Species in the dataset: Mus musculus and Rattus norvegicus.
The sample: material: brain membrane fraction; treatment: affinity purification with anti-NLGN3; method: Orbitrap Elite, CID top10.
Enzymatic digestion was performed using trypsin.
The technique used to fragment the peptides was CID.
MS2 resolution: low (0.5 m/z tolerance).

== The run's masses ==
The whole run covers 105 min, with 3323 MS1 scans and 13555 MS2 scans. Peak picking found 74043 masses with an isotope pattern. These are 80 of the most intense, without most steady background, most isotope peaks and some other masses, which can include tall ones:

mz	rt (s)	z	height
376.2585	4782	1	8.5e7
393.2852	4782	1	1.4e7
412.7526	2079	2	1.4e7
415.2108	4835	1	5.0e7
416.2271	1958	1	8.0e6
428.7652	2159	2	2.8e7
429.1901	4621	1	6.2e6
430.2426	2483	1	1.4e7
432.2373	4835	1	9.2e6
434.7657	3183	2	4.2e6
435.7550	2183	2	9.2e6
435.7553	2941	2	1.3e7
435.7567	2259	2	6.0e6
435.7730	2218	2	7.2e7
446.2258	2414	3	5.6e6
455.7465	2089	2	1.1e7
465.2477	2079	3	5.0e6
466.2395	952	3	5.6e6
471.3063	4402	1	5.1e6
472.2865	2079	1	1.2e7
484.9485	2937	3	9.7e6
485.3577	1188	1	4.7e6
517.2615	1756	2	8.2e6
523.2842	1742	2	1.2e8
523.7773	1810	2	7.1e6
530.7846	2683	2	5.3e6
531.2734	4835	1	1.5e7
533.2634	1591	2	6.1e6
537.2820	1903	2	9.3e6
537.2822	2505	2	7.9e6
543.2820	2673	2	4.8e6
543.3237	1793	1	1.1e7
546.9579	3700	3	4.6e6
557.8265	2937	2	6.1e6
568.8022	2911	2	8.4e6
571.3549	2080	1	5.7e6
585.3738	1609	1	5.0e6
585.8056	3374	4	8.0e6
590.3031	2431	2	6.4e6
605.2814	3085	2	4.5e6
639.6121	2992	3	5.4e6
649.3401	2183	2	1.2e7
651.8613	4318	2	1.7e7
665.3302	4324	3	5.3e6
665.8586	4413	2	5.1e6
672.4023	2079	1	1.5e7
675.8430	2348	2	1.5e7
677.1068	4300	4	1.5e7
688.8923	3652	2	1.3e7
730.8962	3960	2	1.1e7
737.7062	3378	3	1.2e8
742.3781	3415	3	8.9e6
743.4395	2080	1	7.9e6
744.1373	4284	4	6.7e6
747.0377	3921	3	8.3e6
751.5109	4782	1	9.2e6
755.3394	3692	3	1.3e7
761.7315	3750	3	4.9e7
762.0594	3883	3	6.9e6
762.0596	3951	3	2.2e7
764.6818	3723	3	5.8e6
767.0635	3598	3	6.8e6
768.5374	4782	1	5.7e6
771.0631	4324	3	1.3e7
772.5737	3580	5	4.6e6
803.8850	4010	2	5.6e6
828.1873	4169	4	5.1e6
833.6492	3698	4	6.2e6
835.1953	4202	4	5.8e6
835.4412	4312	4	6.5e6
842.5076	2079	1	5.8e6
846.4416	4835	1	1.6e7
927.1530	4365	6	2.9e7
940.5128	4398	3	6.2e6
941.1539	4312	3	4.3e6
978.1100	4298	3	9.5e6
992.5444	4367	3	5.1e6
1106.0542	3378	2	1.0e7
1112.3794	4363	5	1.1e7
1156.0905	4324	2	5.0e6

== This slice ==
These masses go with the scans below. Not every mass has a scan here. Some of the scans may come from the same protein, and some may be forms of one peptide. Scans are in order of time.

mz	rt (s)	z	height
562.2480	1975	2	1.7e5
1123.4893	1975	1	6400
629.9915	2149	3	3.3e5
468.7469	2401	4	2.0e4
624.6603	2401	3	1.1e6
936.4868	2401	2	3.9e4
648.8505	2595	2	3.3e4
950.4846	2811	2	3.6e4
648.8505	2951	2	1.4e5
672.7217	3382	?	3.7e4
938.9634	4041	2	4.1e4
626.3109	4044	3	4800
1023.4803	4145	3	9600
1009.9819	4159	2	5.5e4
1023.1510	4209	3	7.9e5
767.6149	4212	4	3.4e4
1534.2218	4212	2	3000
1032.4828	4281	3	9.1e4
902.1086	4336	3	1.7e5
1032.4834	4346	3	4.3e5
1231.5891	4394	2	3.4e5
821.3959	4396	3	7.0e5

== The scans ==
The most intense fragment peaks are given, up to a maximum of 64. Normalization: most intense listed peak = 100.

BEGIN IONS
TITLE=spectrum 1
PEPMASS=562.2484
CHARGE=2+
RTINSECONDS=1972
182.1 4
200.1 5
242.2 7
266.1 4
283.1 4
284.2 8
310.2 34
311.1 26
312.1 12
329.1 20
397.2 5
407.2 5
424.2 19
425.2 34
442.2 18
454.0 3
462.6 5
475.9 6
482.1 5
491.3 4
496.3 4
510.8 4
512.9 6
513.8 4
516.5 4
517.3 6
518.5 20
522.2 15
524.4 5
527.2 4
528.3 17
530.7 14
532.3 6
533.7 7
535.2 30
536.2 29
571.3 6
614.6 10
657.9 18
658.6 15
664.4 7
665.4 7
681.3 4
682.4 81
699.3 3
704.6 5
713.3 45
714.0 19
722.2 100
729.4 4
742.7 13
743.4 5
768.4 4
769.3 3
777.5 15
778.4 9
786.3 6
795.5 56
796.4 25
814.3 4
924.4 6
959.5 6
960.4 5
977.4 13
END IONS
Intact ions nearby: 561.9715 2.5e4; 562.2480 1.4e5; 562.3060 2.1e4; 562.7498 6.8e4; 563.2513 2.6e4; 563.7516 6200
Peptide candidates:
  [Formyl]-NGELEQDYK, probability 85%
  none of these, probability 15%
From: Ig gamma-2C chain C region (P20762, Rattus norvegicus)
Peaks accounted for:
* 682.4 = y5
* 795.5 = y6
* 310.2 = y2
* 425.2 = y3
* 329.1 = b3
* 424.2 = b4-H2O
* 442.2 = b4
* 977.4 = b8
* 664.4 = y5-H2O
* 924.4 = y7
* 571.3 = b5
* 959.5 = b8-H2O
* 200.1 = b2
* 407.2 = y3-H2O
* 814.3 = b7
* 681.3 = b6-H2O
* 182.1 = b2-H2O
* 491.3 = y8^2+
* 699.3 = b6

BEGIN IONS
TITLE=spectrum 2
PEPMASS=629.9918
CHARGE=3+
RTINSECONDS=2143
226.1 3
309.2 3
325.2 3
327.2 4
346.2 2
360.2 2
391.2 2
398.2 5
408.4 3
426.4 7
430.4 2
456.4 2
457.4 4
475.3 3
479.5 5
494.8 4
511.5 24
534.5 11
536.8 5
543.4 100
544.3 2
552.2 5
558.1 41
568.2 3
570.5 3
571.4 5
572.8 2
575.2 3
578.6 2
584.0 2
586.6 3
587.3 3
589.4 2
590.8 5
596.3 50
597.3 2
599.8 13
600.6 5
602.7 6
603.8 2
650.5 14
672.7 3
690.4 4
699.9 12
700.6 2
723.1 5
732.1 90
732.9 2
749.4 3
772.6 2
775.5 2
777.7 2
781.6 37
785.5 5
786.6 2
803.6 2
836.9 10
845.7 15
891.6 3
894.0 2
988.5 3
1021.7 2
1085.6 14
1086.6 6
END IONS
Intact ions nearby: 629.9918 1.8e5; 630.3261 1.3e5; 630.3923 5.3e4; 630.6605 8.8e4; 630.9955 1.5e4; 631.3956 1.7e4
Peptide candidates:
  TPQVYTIPPPREQM[Oxidation]SK, probability 99%
From: Ig gamma-2C chain C region (P20762, Rattus norvegicus)
Peaks accounted for:
* 543.4 = y9^2+
* 732.1 = y12^2+
* 596.3 = y15^3+
* 558.1 = y14-H2O^3+
* 781.6 = y13^2+
* 845.7 = y14^2+
* 650.5 = y11^2+
* 1085.6 = y9
* 599.8 = y10^2+
* 534.5 = y9-H2O^2+
* 426.4 = b4
* 1086.6 = y9 isotope
* 494.8 = y8^2+
* 327.2 = b3
* 309.2 = b3-H2O
* 988.5 = y8
* 803.6 = b7
* 589.4 = b5

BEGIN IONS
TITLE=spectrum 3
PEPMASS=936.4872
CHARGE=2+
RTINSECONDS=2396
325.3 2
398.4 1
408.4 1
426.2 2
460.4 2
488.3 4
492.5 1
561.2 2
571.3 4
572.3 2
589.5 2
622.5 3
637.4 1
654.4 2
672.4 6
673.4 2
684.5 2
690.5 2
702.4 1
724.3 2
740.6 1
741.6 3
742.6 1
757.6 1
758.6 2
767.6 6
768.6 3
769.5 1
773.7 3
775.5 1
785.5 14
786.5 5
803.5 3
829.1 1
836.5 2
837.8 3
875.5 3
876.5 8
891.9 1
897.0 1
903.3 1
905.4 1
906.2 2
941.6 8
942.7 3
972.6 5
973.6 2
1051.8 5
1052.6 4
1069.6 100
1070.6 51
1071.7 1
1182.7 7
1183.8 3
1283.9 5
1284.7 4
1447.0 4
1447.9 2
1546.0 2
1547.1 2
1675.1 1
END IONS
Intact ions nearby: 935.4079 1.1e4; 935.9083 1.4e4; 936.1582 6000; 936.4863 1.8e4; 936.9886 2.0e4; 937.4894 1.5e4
Relative to scan 2, this peptide measures about 15.99 Da lighter. The peaks in common include that scan's b5 and b7. Moved by the same mass, divided by the ion's charge: that scan's y8 to 972.6, y9 to 1069.6, y13^2+ to 773.7, y14^2+ to 837.8.
Peptide candidates:
  TPQVYTIPPPREQMSK, probability 99%
From: Ig gamma-2C chain C region (P20762, Rattus norvegicus)
Peaks accounted for:
* 1069.6 = y9
* 1070.6 = y9 isotope
* 785.5 = b7-H2O
* 1182.7 = y10
* 672.4 = b6-H2O
* 1283.9 = y11
* 972.6 = y8
* 1051.8 = y9-H2O
* 571.3 = b5-H2O
* 1447.0 = y12
* 1284.7 = y11 isotope
* 622.5 = y5
* 803.5 = b7
* 1183.8 = y10 isotope
* 837.8 = y14^2+
* 875.5 = y7
* 773.7 = y13^2+
* 1447.9 = y12 isotope
* 690.5 = b6
* 589.5 = b5
* 973.6 = y8 isotope

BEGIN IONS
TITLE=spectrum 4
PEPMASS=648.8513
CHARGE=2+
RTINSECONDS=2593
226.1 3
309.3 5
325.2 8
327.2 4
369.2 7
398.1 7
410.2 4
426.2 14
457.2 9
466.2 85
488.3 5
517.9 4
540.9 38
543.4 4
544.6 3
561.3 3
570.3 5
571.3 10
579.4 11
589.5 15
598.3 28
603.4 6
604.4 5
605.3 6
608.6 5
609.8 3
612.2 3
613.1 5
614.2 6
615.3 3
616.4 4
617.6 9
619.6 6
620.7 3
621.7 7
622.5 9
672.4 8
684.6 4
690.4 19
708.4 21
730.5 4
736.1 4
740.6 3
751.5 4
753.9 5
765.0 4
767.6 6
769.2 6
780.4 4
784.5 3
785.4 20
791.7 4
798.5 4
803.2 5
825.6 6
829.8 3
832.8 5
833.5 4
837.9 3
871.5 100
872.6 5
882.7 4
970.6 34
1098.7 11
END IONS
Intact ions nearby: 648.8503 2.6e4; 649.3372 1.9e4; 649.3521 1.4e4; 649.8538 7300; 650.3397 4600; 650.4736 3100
Peptide candidates:
  TPQVYT[Formyl]IPPPR, probability 85%
  none of these, probability 15%
From: Ig gamma-2C chain C region (P20762, Rattus norvegicus)
Peaks accounted for:
* 871.5 = y7
* 466.2 = y4
* 540.9 = y9-H2O^2+
* 970.6 = y8
* 598.3 = y10^2+
* 708.4 = y6
* 690.4 = y6-H2O or a6
* 589.5 = y10-H2O^2+ or b5
* 426.2 = b4
* 579.4 = y5
* 1098.7 = y9
* 571.3 = b5-H2O
* 369.2 = y3
* 872.6 = y7 isotope
* 309.3 = b3-H2O
* 327.2 = b3

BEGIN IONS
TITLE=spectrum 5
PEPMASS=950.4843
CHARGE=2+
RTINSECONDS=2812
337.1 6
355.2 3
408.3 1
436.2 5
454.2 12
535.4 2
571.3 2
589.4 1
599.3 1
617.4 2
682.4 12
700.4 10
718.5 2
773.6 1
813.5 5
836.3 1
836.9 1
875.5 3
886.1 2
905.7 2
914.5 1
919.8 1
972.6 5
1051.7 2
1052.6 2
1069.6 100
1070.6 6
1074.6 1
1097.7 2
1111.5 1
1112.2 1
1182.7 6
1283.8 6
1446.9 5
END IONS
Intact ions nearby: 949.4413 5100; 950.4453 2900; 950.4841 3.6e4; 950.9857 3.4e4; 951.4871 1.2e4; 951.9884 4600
Against scan 3, the neutral mass is about 27.99 Da heavier. The peaks in common include that scan's y7, y8, y9, y10, y11 and y12. Moved by the same mass: scan 3's b5 to 617.4, b6 to 718.5.
Peptide candidates:
  [Formyl]-TPQVYTIPPPREQMSK, probability 70%
  T[Formyl]PQVYTIPPPREQMSK, probability 20%
From: Ig gamma-2C chain C region (P20762, Rattus norvegicus)
Peaks accounted for (best match):
* 1069.6 = y9
* 454.2 = b4
* 700.4 = b6-H2O
* 337.1 = b3-H2O
* 1283.8 = y11
* 1070.6 = y9 isotope
* 1182.7 = y10
* 1446.9 = y12
* 436.2 = b4-H2O
* 813.5 = b7-H2O
* 972.6 = y8
* 355.2 = b3
* 875.5 = y7
* 617.4 = b5
* 886.1 = y15^2+
* 718.5 = b6
* 1051.7 = y9-H2O

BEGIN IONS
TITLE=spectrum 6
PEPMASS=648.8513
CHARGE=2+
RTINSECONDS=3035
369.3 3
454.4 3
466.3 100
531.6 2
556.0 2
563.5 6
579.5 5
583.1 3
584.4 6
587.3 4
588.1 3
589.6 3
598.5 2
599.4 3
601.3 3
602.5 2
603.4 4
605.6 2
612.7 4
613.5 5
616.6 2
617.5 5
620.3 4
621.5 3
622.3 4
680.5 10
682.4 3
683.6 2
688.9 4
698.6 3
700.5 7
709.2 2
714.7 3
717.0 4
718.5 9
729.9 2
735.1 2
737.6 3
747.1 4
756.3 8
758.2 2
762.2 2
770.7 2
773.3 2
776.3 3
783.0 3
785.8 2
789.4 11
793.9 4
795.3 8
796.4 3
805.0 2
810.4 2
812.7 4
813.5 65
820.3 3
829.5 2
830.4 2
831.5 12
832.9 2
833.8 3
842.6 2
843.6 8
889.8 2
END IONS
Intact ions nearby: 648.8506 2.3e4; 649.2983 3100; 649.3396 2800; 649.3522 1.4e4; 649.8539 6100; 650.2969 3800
Same precursor as scan 4, but 7 min later. A modification may sit on another residue here, which would move the fragments between the two sites. Shared peaks include scan 4's y3, y4 and y5.
Peptide candidates:
  [Formyl]-TPQVYTIPPPR, probability 85%
  none of these, probability 15%
From: Ig gamma-2C chain C region (P20762, Rattus norvegicus)
Peaks accounted for:
* 466.3 = y4
* 813.5 = b7-H2O
* 831.5 = b7
* 680.5 = y6
* 718.5 = b6
* 843.6 = y7
* 700.5 = b6-H2O
* 617.5 = b5
* 579.5 = y5
* 599.4 = b5-H2O
* 369.3 = y3
* 454.4 = b4

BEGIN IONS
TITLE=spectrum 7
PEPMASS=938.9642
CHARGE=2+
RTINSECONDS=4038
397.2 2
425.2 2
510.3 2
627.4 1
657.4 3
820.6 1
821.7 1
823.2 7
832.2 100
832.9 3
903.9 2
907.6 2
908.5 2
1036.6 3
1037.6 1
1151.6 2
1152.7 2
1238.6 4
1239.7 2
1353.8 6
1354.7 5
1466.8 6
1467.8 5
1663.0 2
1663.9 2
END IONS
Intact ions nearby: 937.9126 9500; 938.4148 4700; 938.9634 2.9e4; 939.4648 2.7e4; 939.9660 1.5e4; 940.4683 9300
Peptide candidates:
  TLPVLDSDESYFLYSK, probability 99%
From: Ig gamma-2C chain C region (P20762, Rattus norvegicus)
Peaks accounted for:
* 832.2 = y14^2+
* 1353.8 = y11
* 1466.8 = y12
* 1467.8 = y12 isotope
* 1354.7 = y11 isotope
* 1238.6 = y10
* 657.4 = y5
* 1036.6 = y8
* 1151.6 = y9
* 510.3 = y4
* 907.6 = y7
* 1239.7 = y10 isotope
* 397.2 = y3
* 1152.7 = y9 isotope
* 908.5 = y7 isotope
* 820.6 = y6
* 1037.6 = y8 isotope

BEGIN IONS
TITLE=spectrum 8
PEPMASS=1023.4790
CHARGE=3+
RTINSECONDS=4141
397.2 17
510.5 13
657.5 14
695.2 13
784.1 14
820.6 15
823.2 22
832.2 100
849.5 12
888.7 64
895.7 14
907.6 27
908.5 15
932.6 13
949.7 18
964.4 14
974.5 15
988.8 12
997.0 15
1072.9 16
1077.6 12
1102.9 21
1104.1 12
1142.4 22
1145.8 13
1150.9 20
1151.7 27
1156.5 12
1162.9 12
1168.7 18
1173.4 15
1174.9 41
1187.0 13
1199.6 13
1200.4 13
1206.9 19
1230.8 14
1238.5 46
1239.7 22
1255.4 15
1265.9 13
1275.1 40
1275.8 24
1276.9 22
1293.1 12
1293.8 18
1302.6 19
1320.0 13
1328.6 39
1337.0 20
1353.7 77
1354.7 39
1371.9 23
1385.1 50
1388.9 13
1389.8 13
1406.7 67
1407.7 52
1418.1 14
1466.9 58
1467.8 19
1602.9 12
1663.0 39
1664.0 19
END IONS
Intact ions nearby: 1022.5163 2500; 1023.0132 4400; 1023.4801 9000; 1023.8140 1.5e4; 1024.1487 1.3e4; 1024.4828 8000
Compared with scan 7, the neutral mass is about 1191.50 Da heavier. The peaks in common include that scan's y5, y6, y7, y9, y10, y11, y12 and y14^2+.
Peptide candidates:
  NGELEQDYKN[Deamidated]TLPVLDSDESYFLYSK, probability 90%
From: Ig gamma-2C chain C region (P20762, Rattus norvegicus)
Peaks accounted for:
* 832.2 = y14^2+
* 1353.7 = y11
* 1406.7 = b12
* 888.7 = y15^2+
* 1466.9 = y12
* 1407.7 = b12 isotope
* 1385.1 = y23^2+
* 1238.5 = y10
* 1663.0 = y14
* 1354.7 = y11 isotope
* 1328.6 = y22^2+
* 907.6 = y7
* 1151.7 = y9
* 823.2 = y14-H2O^2+
* 1142.4 = y19^2+
* 1239.7 = y10 isotope
* 1337.0 = b23^2+
* 1664.0 = y14 isotope
* 1206.9 = b21^2+
* 1467.8 = y12 isotope
* 1293.8 = b11
* 949.7 = b8
* 397.2 = y3
* 1072.9 = b19-H2O^2+
* 908.5 = y7 isotope
* 820.6 = y6
* 657.5 = y5
* 1199.6 = y20^2+
* 510.5 = y4
* 1389.8 = b12-NH3
* 1077.6 = b9
* 849.5 = b15-H2O^2+
* 1602.9 = b14

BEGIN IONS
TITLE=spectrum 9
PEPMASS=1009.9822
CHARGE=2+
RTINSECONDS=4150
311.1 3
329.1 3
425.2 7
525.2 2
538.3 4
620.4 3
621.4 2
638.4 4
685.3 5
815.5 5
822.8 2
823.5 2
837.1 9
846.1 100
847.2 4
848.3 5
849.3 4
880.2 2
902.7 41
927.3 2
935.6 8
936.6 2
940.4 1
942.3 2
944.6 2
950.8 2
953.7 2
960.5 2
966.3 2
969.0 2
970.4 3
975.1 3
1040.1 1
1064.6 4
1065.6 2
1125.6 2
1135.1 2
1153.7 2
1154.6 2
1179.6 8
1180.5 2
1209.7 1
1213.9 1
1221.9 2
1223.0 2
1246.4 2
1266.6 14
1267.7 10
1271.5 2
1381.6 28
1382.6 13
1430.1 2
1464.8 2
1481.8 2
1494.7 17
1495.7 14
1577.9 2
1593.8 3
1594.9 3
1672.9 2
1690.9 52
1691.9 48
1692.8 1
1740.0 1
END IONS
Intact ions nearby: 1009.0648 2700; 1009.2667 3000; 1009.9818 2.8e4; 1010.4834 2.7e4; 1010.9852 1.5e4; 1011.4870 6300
Peptide candidates:
  NTLPVLDSDESYFLYS[Formyl]K, probability 90%
From: Ig gamma-2C chain C region (P20762, Rattus norvegicus)
Peaks accounted for:
* 846.1 = y14^2+
* 1690.9 = y14
* 1691.9 = y14 isotope
* 902.7 = y15^2+
* 1381.6 = y11
* 1494.7 = y12
* 1266.6 = y10
* 1495.7 = y12 isotope
* 1382.6 = y11 isotope
* 1267.7 = y10 isotope
* 837.1 = y14-H2O^2+
* 935.6 = y7
* 1179.6 = y9
* 425.2 = y3
* 685.3 = y5
* 848.3 = y6
* 538.3 = y4
* 1064.6 = y8
* 638.4 = b6
* 1593.8 = y13
* 329.1 = b3
* 620.4 = b6-H2O
* 311.1 = b3-H2O
* 1065.6 = y8 isotope
* 1180.5 = y9 isotope
* 1464.8 = b13-NH3
* 525.2 = b5
* 936.6 = y7 isotope
* 1481.8 = b13

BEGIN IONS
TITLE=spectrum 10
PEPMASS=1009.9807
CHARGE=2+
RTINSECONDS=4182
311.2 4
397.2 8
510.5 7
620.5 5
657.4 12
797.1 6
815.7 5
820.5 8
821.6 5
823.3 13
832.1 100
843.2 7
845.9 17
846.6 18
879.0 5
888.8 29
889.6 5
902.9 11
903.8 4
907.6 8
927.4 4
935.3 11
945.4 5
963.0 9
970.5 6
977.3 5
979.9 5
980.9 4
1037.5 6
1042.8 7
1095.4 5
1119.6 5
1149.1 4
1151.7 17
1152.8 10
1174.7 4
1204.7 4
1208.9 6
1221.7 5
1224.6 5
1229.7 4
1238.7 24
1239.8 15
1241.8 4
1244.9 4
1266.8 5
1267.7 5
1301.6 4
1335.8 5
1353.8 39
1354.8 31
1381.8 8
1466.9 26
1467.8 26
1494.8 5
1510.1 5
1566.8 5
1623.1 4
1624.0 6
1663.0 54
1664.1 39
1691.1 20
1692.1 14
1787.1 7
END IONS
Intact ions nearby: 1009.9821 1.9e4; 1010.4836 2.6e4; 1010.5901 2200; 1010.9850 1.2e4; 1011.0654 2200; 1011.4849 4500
Relative to scan 7, this peptide measures about 142.03 Da heavier. The peaks in common include scan 7's y5, y6, y7, y9, y10, y11, y12 and y14^2+.
Peptide candidates:
  [Formyl]-NTLPVLDSDESYFLYSK, probability 60%
  NT[Formyl]LPVLDSDESYFLYSK, probability 20%
  none of these, probability 20%
From: Ig gamma-2C chain C region (P20762, Rattus norvegicus), if the peptide is right
Peaks accounted for (best match):
* 832.1 = y14^2+
* 1663.0 = y14
* 1353.8 = y11
* 1664.1 = y14 isotope
* 1354.8 = y11 isotope
* 888.8 = y15^2+
* 1466.9 = y12
* 1467.8 = y12 isotope
* 1238.7 = y10
* 1151.7 = y9
* 1239.8 = y10 isotope
* 823.3 = y14-H2O^2+
* 657.4 = y5
* 1152.8 = y9 isotope
* 907.6 = y7
* 397.2 = y3
* 820.5 = y6
* 510.5 = y4
* 1221.7 = y10-NH3
* 821.6 = y6 isotope
* 1335.8 = y11-H2O

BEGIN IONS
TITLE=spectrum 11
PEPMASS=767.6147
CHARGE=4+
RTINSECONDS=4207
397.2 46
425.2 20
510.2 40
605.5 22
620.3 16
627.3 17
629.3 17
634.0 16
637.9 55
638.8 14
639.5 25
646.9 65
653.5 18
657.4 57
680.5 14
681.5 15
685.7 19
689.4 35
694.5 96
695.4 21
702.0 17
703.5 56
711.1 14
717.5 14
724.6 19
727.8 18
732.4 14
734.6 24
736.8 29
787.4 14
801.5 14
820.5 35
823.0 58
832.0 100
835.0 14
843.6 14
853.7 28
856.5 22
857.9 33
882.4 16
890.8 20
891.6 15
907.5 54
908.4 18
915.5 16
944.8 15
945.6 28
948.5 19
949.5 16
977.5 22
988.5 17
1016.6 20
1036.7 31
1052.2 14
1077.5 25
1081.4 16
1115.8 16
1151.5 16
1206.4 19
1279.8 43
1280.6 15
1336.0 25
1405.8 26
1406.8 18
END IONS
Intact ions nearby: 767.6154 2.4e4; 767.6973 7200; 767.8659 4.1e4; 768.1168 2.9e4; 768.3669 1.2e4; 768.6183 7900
Compared with scan 8, this peptide measures about 0.99 Da lighter. The peaks in common include that scan's b21^2+, y3, y4, y5, y6, y7, y9 and y14^2+.
Peptide candidates:
  NGELEQDYKNTLPVLDSDESYFLYSK, probability 99%
From: Ig gamma-2C chain C region (P20762, Rattus norvegicus)
Peaks accounted for:
* 832.0 = y14^2+
* 646.9 = b11^2+
* 657.4 = y5
* 703.5 = b12^2+
* 907.5 = y7
* 397.2 = y3
* 1279.8 = b22^2+
* 510.2 = y4
* 820.5 = y6
* 857.9 = b15^2+
* 1036.7 = y8
* 1405.8 = b12
* 1077.5 = b9
* 1016.6 = b18^2+
* 1206.4 = b21^2+
* 1406.8 = b12 isotope
* 908.4 = y7 isotope
* 1151.5 = y9
* 915.5 = b16^2+
* 1115.8 = b20-H2O^2+
* 801.5 = b14^2+

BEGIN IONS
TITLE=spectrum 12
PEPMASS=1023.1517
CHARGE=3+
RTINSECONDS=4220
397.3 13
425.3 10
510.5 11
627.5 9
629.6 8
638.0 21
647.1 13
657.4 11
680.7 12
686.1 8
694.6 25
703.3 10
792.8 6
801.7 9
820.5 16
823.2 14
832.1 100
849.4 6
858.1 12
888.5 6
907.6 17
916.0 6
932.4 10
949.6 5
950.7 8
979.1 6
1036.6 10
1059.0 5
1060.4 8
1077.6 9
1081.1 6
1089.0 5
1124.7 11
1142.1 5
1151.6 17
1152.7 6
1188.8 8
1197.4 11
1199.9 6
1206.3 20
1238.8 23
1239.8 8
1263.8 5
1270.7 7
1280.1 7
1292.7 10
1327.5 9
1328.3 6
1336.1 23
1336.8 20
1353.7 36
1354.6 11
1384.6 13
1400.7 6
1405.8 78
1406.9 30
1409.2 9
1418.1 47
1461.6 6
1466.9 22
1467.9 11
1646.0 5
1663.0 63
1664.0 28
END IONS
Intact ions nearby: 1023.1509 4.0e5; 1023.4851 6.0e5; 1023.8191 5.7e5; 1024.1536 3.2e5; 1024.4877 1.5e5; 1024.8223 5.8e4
The same neutral mass as scan 11, at another charge and at about the same time. Shared peaks include scan 11's y3, y4, y5, y6, y7, y8, y9 and y14^2+.
Peptide candidates:
  NGELEQDYKNTLPVLDSDESYFLYSK, probability 99%
From: Ig gamma-2C chain C region (P20762, Rattus norvegicus)
Peaks accounted for:
* 832.1 = y14^2+
* 1405.8 = b12
* 1663.0 = y14
* 1418.1 = b24^2+
* 1353.7 = y11
* 1406.9 = b12 isotope
* 1664.0 = y14 isotope
* 1336.1 = b23^2+
* 1238.8 = y10
* 1466.9 = y12
* 1206.3 = b21^2+
* 907.6 = y7
* 1151.6 = y9
* 820.5 = y6
* 823.2 = y14-H2O^2+
* 397.3 = y3
* 647.1 = b11^2+
* 1384.6 = y23^2+
* 858.1 = b15^2+
* 657.4 = y5
* 1197.4 = b21-H2O^2+
* 1467.9 = y12 isotope
* 1354.6 = y11 isotope
* 1124.7 = b20^2+
* 510.5 = y4
* 1036.6 = y8
* 1292.7 = b11
* 932.4 = b8-NH3
* 1327.5 = b23-H2O^2+ or y22^2+
* 1077.6 = b9
* 801.7 = b14^2+
* 1239.8 = y10 isotope
* 1060.4 = y18^2+
* 1270.7 = b22-H2O^2+
* 1280.1 = b22^2+
* 1461.6 = b25^2+
* 1152.7 = y9 isotope
* 1081.1 = b19^2+
* 888.5 = y15^2+
* 949.6 = b8
* 1646.0 = y14-NH3

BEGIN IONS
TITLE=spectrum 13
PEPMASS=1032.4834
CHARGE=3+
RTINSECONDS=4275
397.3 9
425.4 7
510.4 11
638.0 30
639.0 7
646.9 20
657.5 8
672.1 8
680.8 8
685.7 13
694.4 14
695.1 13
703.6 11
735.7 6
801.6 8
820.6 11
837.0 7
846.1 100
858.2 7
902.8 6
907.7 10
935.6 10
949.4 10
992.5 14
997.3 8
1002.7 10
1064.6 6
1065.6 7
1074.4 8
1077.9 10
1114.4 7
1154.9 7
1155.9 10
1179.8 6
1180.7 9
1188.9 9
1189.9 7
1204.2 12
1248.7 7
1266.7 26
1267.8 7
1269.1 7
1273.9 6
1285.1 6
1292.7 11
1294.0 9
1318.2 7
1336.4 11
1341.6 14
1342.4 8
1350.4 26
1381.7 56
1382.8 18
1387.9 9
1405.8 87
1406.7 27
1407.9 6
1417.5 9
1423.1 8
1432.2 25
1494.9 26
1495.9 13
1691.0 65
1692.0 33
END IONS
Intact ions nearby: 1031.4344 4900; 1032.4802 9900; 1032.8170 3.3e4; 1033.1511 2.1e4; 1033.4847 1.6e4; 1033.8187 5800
Compared with scan 12, the neutral mass is about 28.00 Da heavier. Recurring here: scan 12's b11, b11^2+, b12, b14^2+, b15^2+, y4, y5 and y6. Moved by the same mass, divided by the ion's charge: scan 12's b22^2+ to 1294.0, b23^2+ to 1350.4, y7 to 935.6, y8 to 1064.6, y9 to 1179.8.
Peptide candidates:
  NGELEQDYKNTLPVLDSDES[Formyl]YFLYSK, probability 75%
  NGELEQDYKNTLPVLDS[Formyl]DESYFLYSK, probability 5%
  none of these, probability 20%
From: Ig gamma-2C chain C region (P20762, Rattus norvegicus)
Peaks accounted for (best match):
* 846.1 = y14^2+
* 1405.8 = b12
* 1691.0 = y14
* 1381.7 = y11
* 1692.0 = y14 isotope
* 1406.7 = b12 isotope
* 1266.7 = y10
* 1494.9 = y12
* 1350.4 = b23^2+
* 646.9 = b11^2+
* 1382.8 = y11 isotope
* 1495.9 = y12 isotope
* 1204.2 = y20-H2O^2+
* 703.6 = b12^2+
* 820.6 = y6
* 510.4 = y4
* 1292.7 = b11
* 1155.9 = y19^2+
* 949.4 = b8
* 935.6 = y7
* 1294.0 = b22^2+
* 397.3 = y3 or b4-NH3
* 1074.4 = y18^2+
* 657.5 = y5
* 801.6 = b14^2+
* 837.0 = y14-H2O^2+
* 1248.7 = y10-H2O
* 1267.8 = y10 isotope
* 858.2 = b15^2+
* 902.8 = y15^2+
* 1064.6 = y8
* 1179.8 = y9

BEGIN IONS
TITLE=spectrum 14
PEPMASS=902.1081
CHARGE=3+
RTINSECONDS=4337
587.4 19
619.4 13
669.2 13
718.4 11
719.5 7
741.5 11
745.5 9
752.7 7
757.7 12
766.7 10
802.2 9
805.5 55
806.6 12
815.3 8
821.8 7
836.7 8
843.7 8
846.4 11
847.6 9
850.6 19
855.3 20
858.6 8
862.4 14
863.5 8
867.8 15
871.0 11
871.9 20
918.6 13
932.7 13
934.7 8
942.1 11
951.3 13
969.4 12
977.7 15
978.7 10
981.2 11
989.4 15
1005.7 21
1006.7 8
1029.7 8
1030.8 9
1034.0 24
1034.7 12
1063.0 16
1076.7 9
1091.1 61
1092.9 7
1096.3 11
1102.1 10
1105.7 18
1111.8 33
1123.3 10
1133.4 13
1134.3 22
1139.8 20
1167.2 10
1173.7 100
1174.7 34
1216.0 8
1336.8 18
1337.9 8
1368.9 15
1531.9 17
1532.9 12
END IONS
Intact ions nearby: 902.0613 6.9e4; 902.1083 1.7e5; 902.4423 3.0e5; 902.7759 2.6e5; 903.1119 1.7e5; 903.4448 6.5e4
Peptide candidates:
  NKVSLTC[Carbamidomethyl]MVTSFYPASISVEWER, probability 99%
From: Ig gamma-2C chain C region (P20762, Rattus norvegicus)
Peaks accounted for:
* 1173.7 = y10
* 805.5 = y6
* 1174.7 = y10 isotope
* 1005.7 = y8
* 850.6 = b15^2+
* 587.4 = y10^2+
* 1336.8 = y11
* 1531.9 = b13
* 1368.9 = b12
* 669.2 = y11^2+
* 918.6 = y7
* 619.4 = y4
* 757.7 = b13-H2O^2+
* 1532.9 = b13 isotope
* 806.6 = y6 isotope
* 1034.7 = b19-H2O^2+
* 718.4 = y5
* 766.7 = b13^2+
* 1076.7 = y9
* 1006.7 = y8 isotope
* 1337.9 = y11 isotope
* 934.7 = b8
* 836.7 = y14^2+
* 815.3 = b14^2+

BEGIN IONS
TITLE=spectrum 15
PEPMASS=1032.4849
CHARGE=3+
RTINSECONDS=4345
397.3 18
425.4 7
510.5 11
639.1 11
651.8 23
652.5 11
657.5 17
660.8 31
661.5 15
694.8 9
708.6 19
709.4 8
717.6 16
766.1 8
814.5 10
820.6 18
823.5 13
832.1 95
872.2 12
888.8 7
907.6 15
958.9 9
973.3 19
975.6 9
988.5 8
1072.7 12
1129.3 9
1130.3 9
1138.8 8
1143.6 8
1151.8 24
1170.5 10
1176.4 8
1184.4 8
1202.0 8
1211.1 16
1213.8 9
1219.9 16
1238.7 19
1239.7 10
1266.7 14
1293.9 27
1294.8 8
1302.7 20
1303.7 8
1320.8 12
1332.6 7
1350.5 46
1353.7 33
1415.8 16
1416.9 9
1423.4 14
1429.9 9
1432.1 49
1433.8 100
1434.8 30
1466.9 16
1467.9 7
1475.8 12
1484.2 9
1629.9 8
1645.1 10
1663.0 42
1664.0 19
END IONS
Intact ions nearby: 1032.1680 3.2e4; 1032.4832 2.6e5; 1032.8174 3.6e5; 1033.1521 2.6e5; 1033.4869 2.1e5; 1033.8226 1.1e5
Against scan 12, the neutral mass is about 28.00 Da heavier. Recurring here: that scan's y6, y7, y9, y10, y11, y12, y14 and y14^2+. Shifted by that mass, divided by the ion's charge: that scan's b11 to 1320.8, b11^2+ to 660.8, b12 to 1433.8, b15^2+ to 872.2, b20^2+ to 1138.8.
Peptide candidates:
  NGELEQDYK[Formyl]NTLPVLDSDESYFLYSK, probability 60%
  [Formyl]-NGELEQDYKNTLPVLDSDESYFLYSK, probability 5%
  NGELEQDYKNT[Formyl]LPVLDSDESYFLYSK, probability 5%
  none of these, probability 30%
From: Ig gamma-2C chain C region (P20762, Rattus norvegicus), if the peptide is right
Peaks accounted for (best match):
* 1433.8 = b12
* 832.1 = y14^2+
* 1432.1 = b24^2+
* 1350.5 = b23^2+
* 1663.0 = y14
* 1353.7 = y11
* 660.8 = b11^2+
* 1434.8 = b12 isotope
* 1293.9 = b22^2+
* 1151.8 = y9
* 1302.7 = b11-H2O
* 973.3 = b17^2+
* 1238.7 = y10
* 1664.0 = y14 isotope
* 397.3 = y3
* 820.6 = y6
* 657.5 = y5
* 1466.9 = y12
* 717.6 = b12^2+
* 1415.8 = b12-H2O
* 907.6 = y7
* 1320.8 = b11
* 872.2 = b15^2+
* 510.5 = y4
* 1239.7 = y10 isotope
* 1416.9 = b12-H2O isotope
* 1138.8 = b20^2+
* 1629.9 = b14
* 766.1 = b13^2+
* 1467.9 = y12 isotope

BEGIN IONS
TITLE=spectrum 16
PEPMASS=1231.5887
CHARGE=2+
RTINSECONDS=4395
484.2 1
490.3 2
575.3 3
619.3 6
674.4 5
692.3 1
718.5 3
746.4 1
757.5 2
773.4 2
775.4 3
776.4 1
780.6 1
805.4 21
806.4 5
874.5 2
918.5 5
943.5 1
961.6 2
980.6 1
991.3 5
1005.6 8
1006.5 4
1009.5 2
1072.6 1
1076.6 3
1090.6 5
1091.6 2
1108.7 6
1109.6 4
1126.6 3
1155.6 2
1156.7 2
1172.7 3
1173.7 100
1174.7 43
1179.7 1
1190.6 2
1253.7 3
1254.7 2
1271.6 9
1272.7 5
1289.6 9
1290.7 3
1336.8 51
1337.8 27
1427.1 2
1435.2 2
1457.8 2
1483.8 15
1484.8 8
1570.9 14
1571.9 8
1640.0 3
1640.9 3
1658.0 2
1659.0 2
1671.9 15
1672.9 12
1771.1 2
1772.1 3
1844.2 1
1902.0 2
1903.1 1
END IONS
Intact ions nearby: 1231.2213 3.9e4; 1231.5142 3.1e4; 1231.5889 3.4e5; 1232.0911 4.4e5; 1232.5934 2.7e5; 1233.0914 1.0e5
Relative to scan 14, this peptide measures about 242.14 Da lighter. The peaks in common include scan 14's y4, y5, y6, y7, y8, y9, y10 and y11. Shifted by that mass: that scan's b12 to 1126.6 (b10 here), b13 to 1289.6 (b11 here).
Peptide candidates:
  VSLTC[Carbamidomethyl]MVTSFYPASISVEWER, probability 99%
From: Ig gamma-2C chain C region (P20762, Rattus norvegicus)
Peaks accounted for:
* 1173.7 = y10
* 1336.8 = y11
* 1174.7 = y10 isotope
* 1337.8 = y11 isotope
* 805.4 = y6
* 1671.9 = y14
* 1483.8 = y12
* 1570.9 = y13
* 1672.9 = y14 isotope
* 1289.6 = b11
* 1271.6 = b11-H2O
* 1484.8 = y12 isotope
* 1571.9 = y13 isotope
* 1005.6 = y8
* 1108.7 = b10-H2O
* 619.3 = y4
* 806.4 = y6 isotope
* 674.4 = b6-H2O
* 918.5 = y7
* 1272.7 = b11-H2O isotope
* 1006.5 = y8 isotope
* 1126.6 = b10
* 1772.1 = y15 isotope
* 1290.7 = b11 isotope
* 1076.6 = y9
* 718.5 = y5
* 1640.0 = b15-H2O
* 874.5 = b8-H2O
* 1771.1 = y15
* 1658.0 = b15
* 490.3 = y3
* 773.4 = b7-H2O
* 961.6 = b9-H2O
* 1659.0 = b15 isotope
* 1155.6 = y10-H2O
* 1457.8 = b13

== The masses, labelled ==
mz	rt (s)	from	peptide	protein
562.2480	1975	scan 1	[Formyl]-NGELEQDYK	Ig gamma-2C chain C region (P20762)
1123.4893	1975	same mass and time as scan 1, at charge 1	[Formyl]-NGELEQDYK	Ig gamma-2C chain C region (P20762)
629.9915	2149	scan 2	TPQVYTIPPPREQM[Oxidation]SK	Ig gamma-2C chain C region (P20762)
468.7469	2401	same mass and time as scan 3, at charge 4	TPQVYTIPPPREQMSK	Ig gamma-2C chain C region (P20762)
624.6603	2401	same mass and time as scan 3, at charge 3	TPQVYTIPPPREQMSK	Ig gamma-2C chain C region (P20762)
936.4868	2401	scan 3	TPQVYTIPPPREQMSK	Ig gamma-2C chain C region (P20762)
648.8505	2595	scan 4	TPQVYT[Formyl]IPPPR	Ig gamma-2C chain C region (P20762)
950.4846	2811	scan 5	[Formyl]-TPQVYTIPPPREQMSK (site uncertain)	Ig gamma-2C chain C region (P20762)
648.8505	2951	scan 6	[Formyl]-TPQVYTIPPPR	Ig gamma-2C chain C region (P20762)
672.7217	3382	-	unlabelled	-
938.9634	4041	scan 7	TLPVLDSDESYFLYSK	Ig gamma-2C chain C region (P20762)
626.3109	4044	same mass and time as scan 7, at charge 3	TLPVLDSDESYFLYSK	Ig gamma-2C chain C region (P20762)
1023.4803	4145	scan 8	NGELEQDYKN[Deamidated]TLPVLDSDESYFLYSK	Ig gamma-2C chain C region (P20762)
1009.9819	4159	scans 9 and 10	NTLPVLDSDESYFLYS[Formyl]K	Ig gamma-2C chain C region (P20762)
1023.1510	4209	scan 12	NGELEQDYKNTLPVLDSDESYFLYSK	Ig gamma-2C chain C region (P20762)
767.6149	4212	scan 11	NGELEQDYKNTLPVLDSDESYFLYSK	Ig gamma-2C chain C region (P20762)
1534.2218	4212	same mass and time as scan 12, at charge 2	NGELEQDYKNTLPVLDSDESYFLYSK	Ig gamma-2C chain C region (P20762)
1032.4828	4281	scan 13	NGELEQDYKNTLPVLDSDES[Formyl]YFLYSK (site uncertain)	Ig gamma-2C chain C region (P20762)
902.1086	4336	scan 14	NKVSLTC[Carbamidomethyl]MVTSFYPASISVEWER	Ig gamma-2C chain C region (P20762)
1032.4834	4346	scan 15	NGELEQDYK[Formyl]NTLPVLDSDESYFLYSK (uncertain)	Ig gamma-2C chain C region (P20762), if the peptide is right
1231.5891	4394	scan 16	VSLTC[Carbamidomethyl]MVTSFYPASISVEWER	Ig gamma-2C chain C region (P20762)
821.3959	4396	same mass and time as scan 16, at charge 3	VSLTC[Carbamidomethyl]MVTSFYPASISVEWER	Ig gamma-2C chain C region (P20762)

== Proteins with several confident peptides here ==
- Scans 1, 2, 3, 4, 5, 6, 7, 8, 9, 11, 12, 13, 14 and 16: 8 peptides of Ig gamma-2C chain C region (P20762, Rattus norvegicus). These scans cover residues 227-291 of its 329 residues. Scans 10 and 15 may belong here too.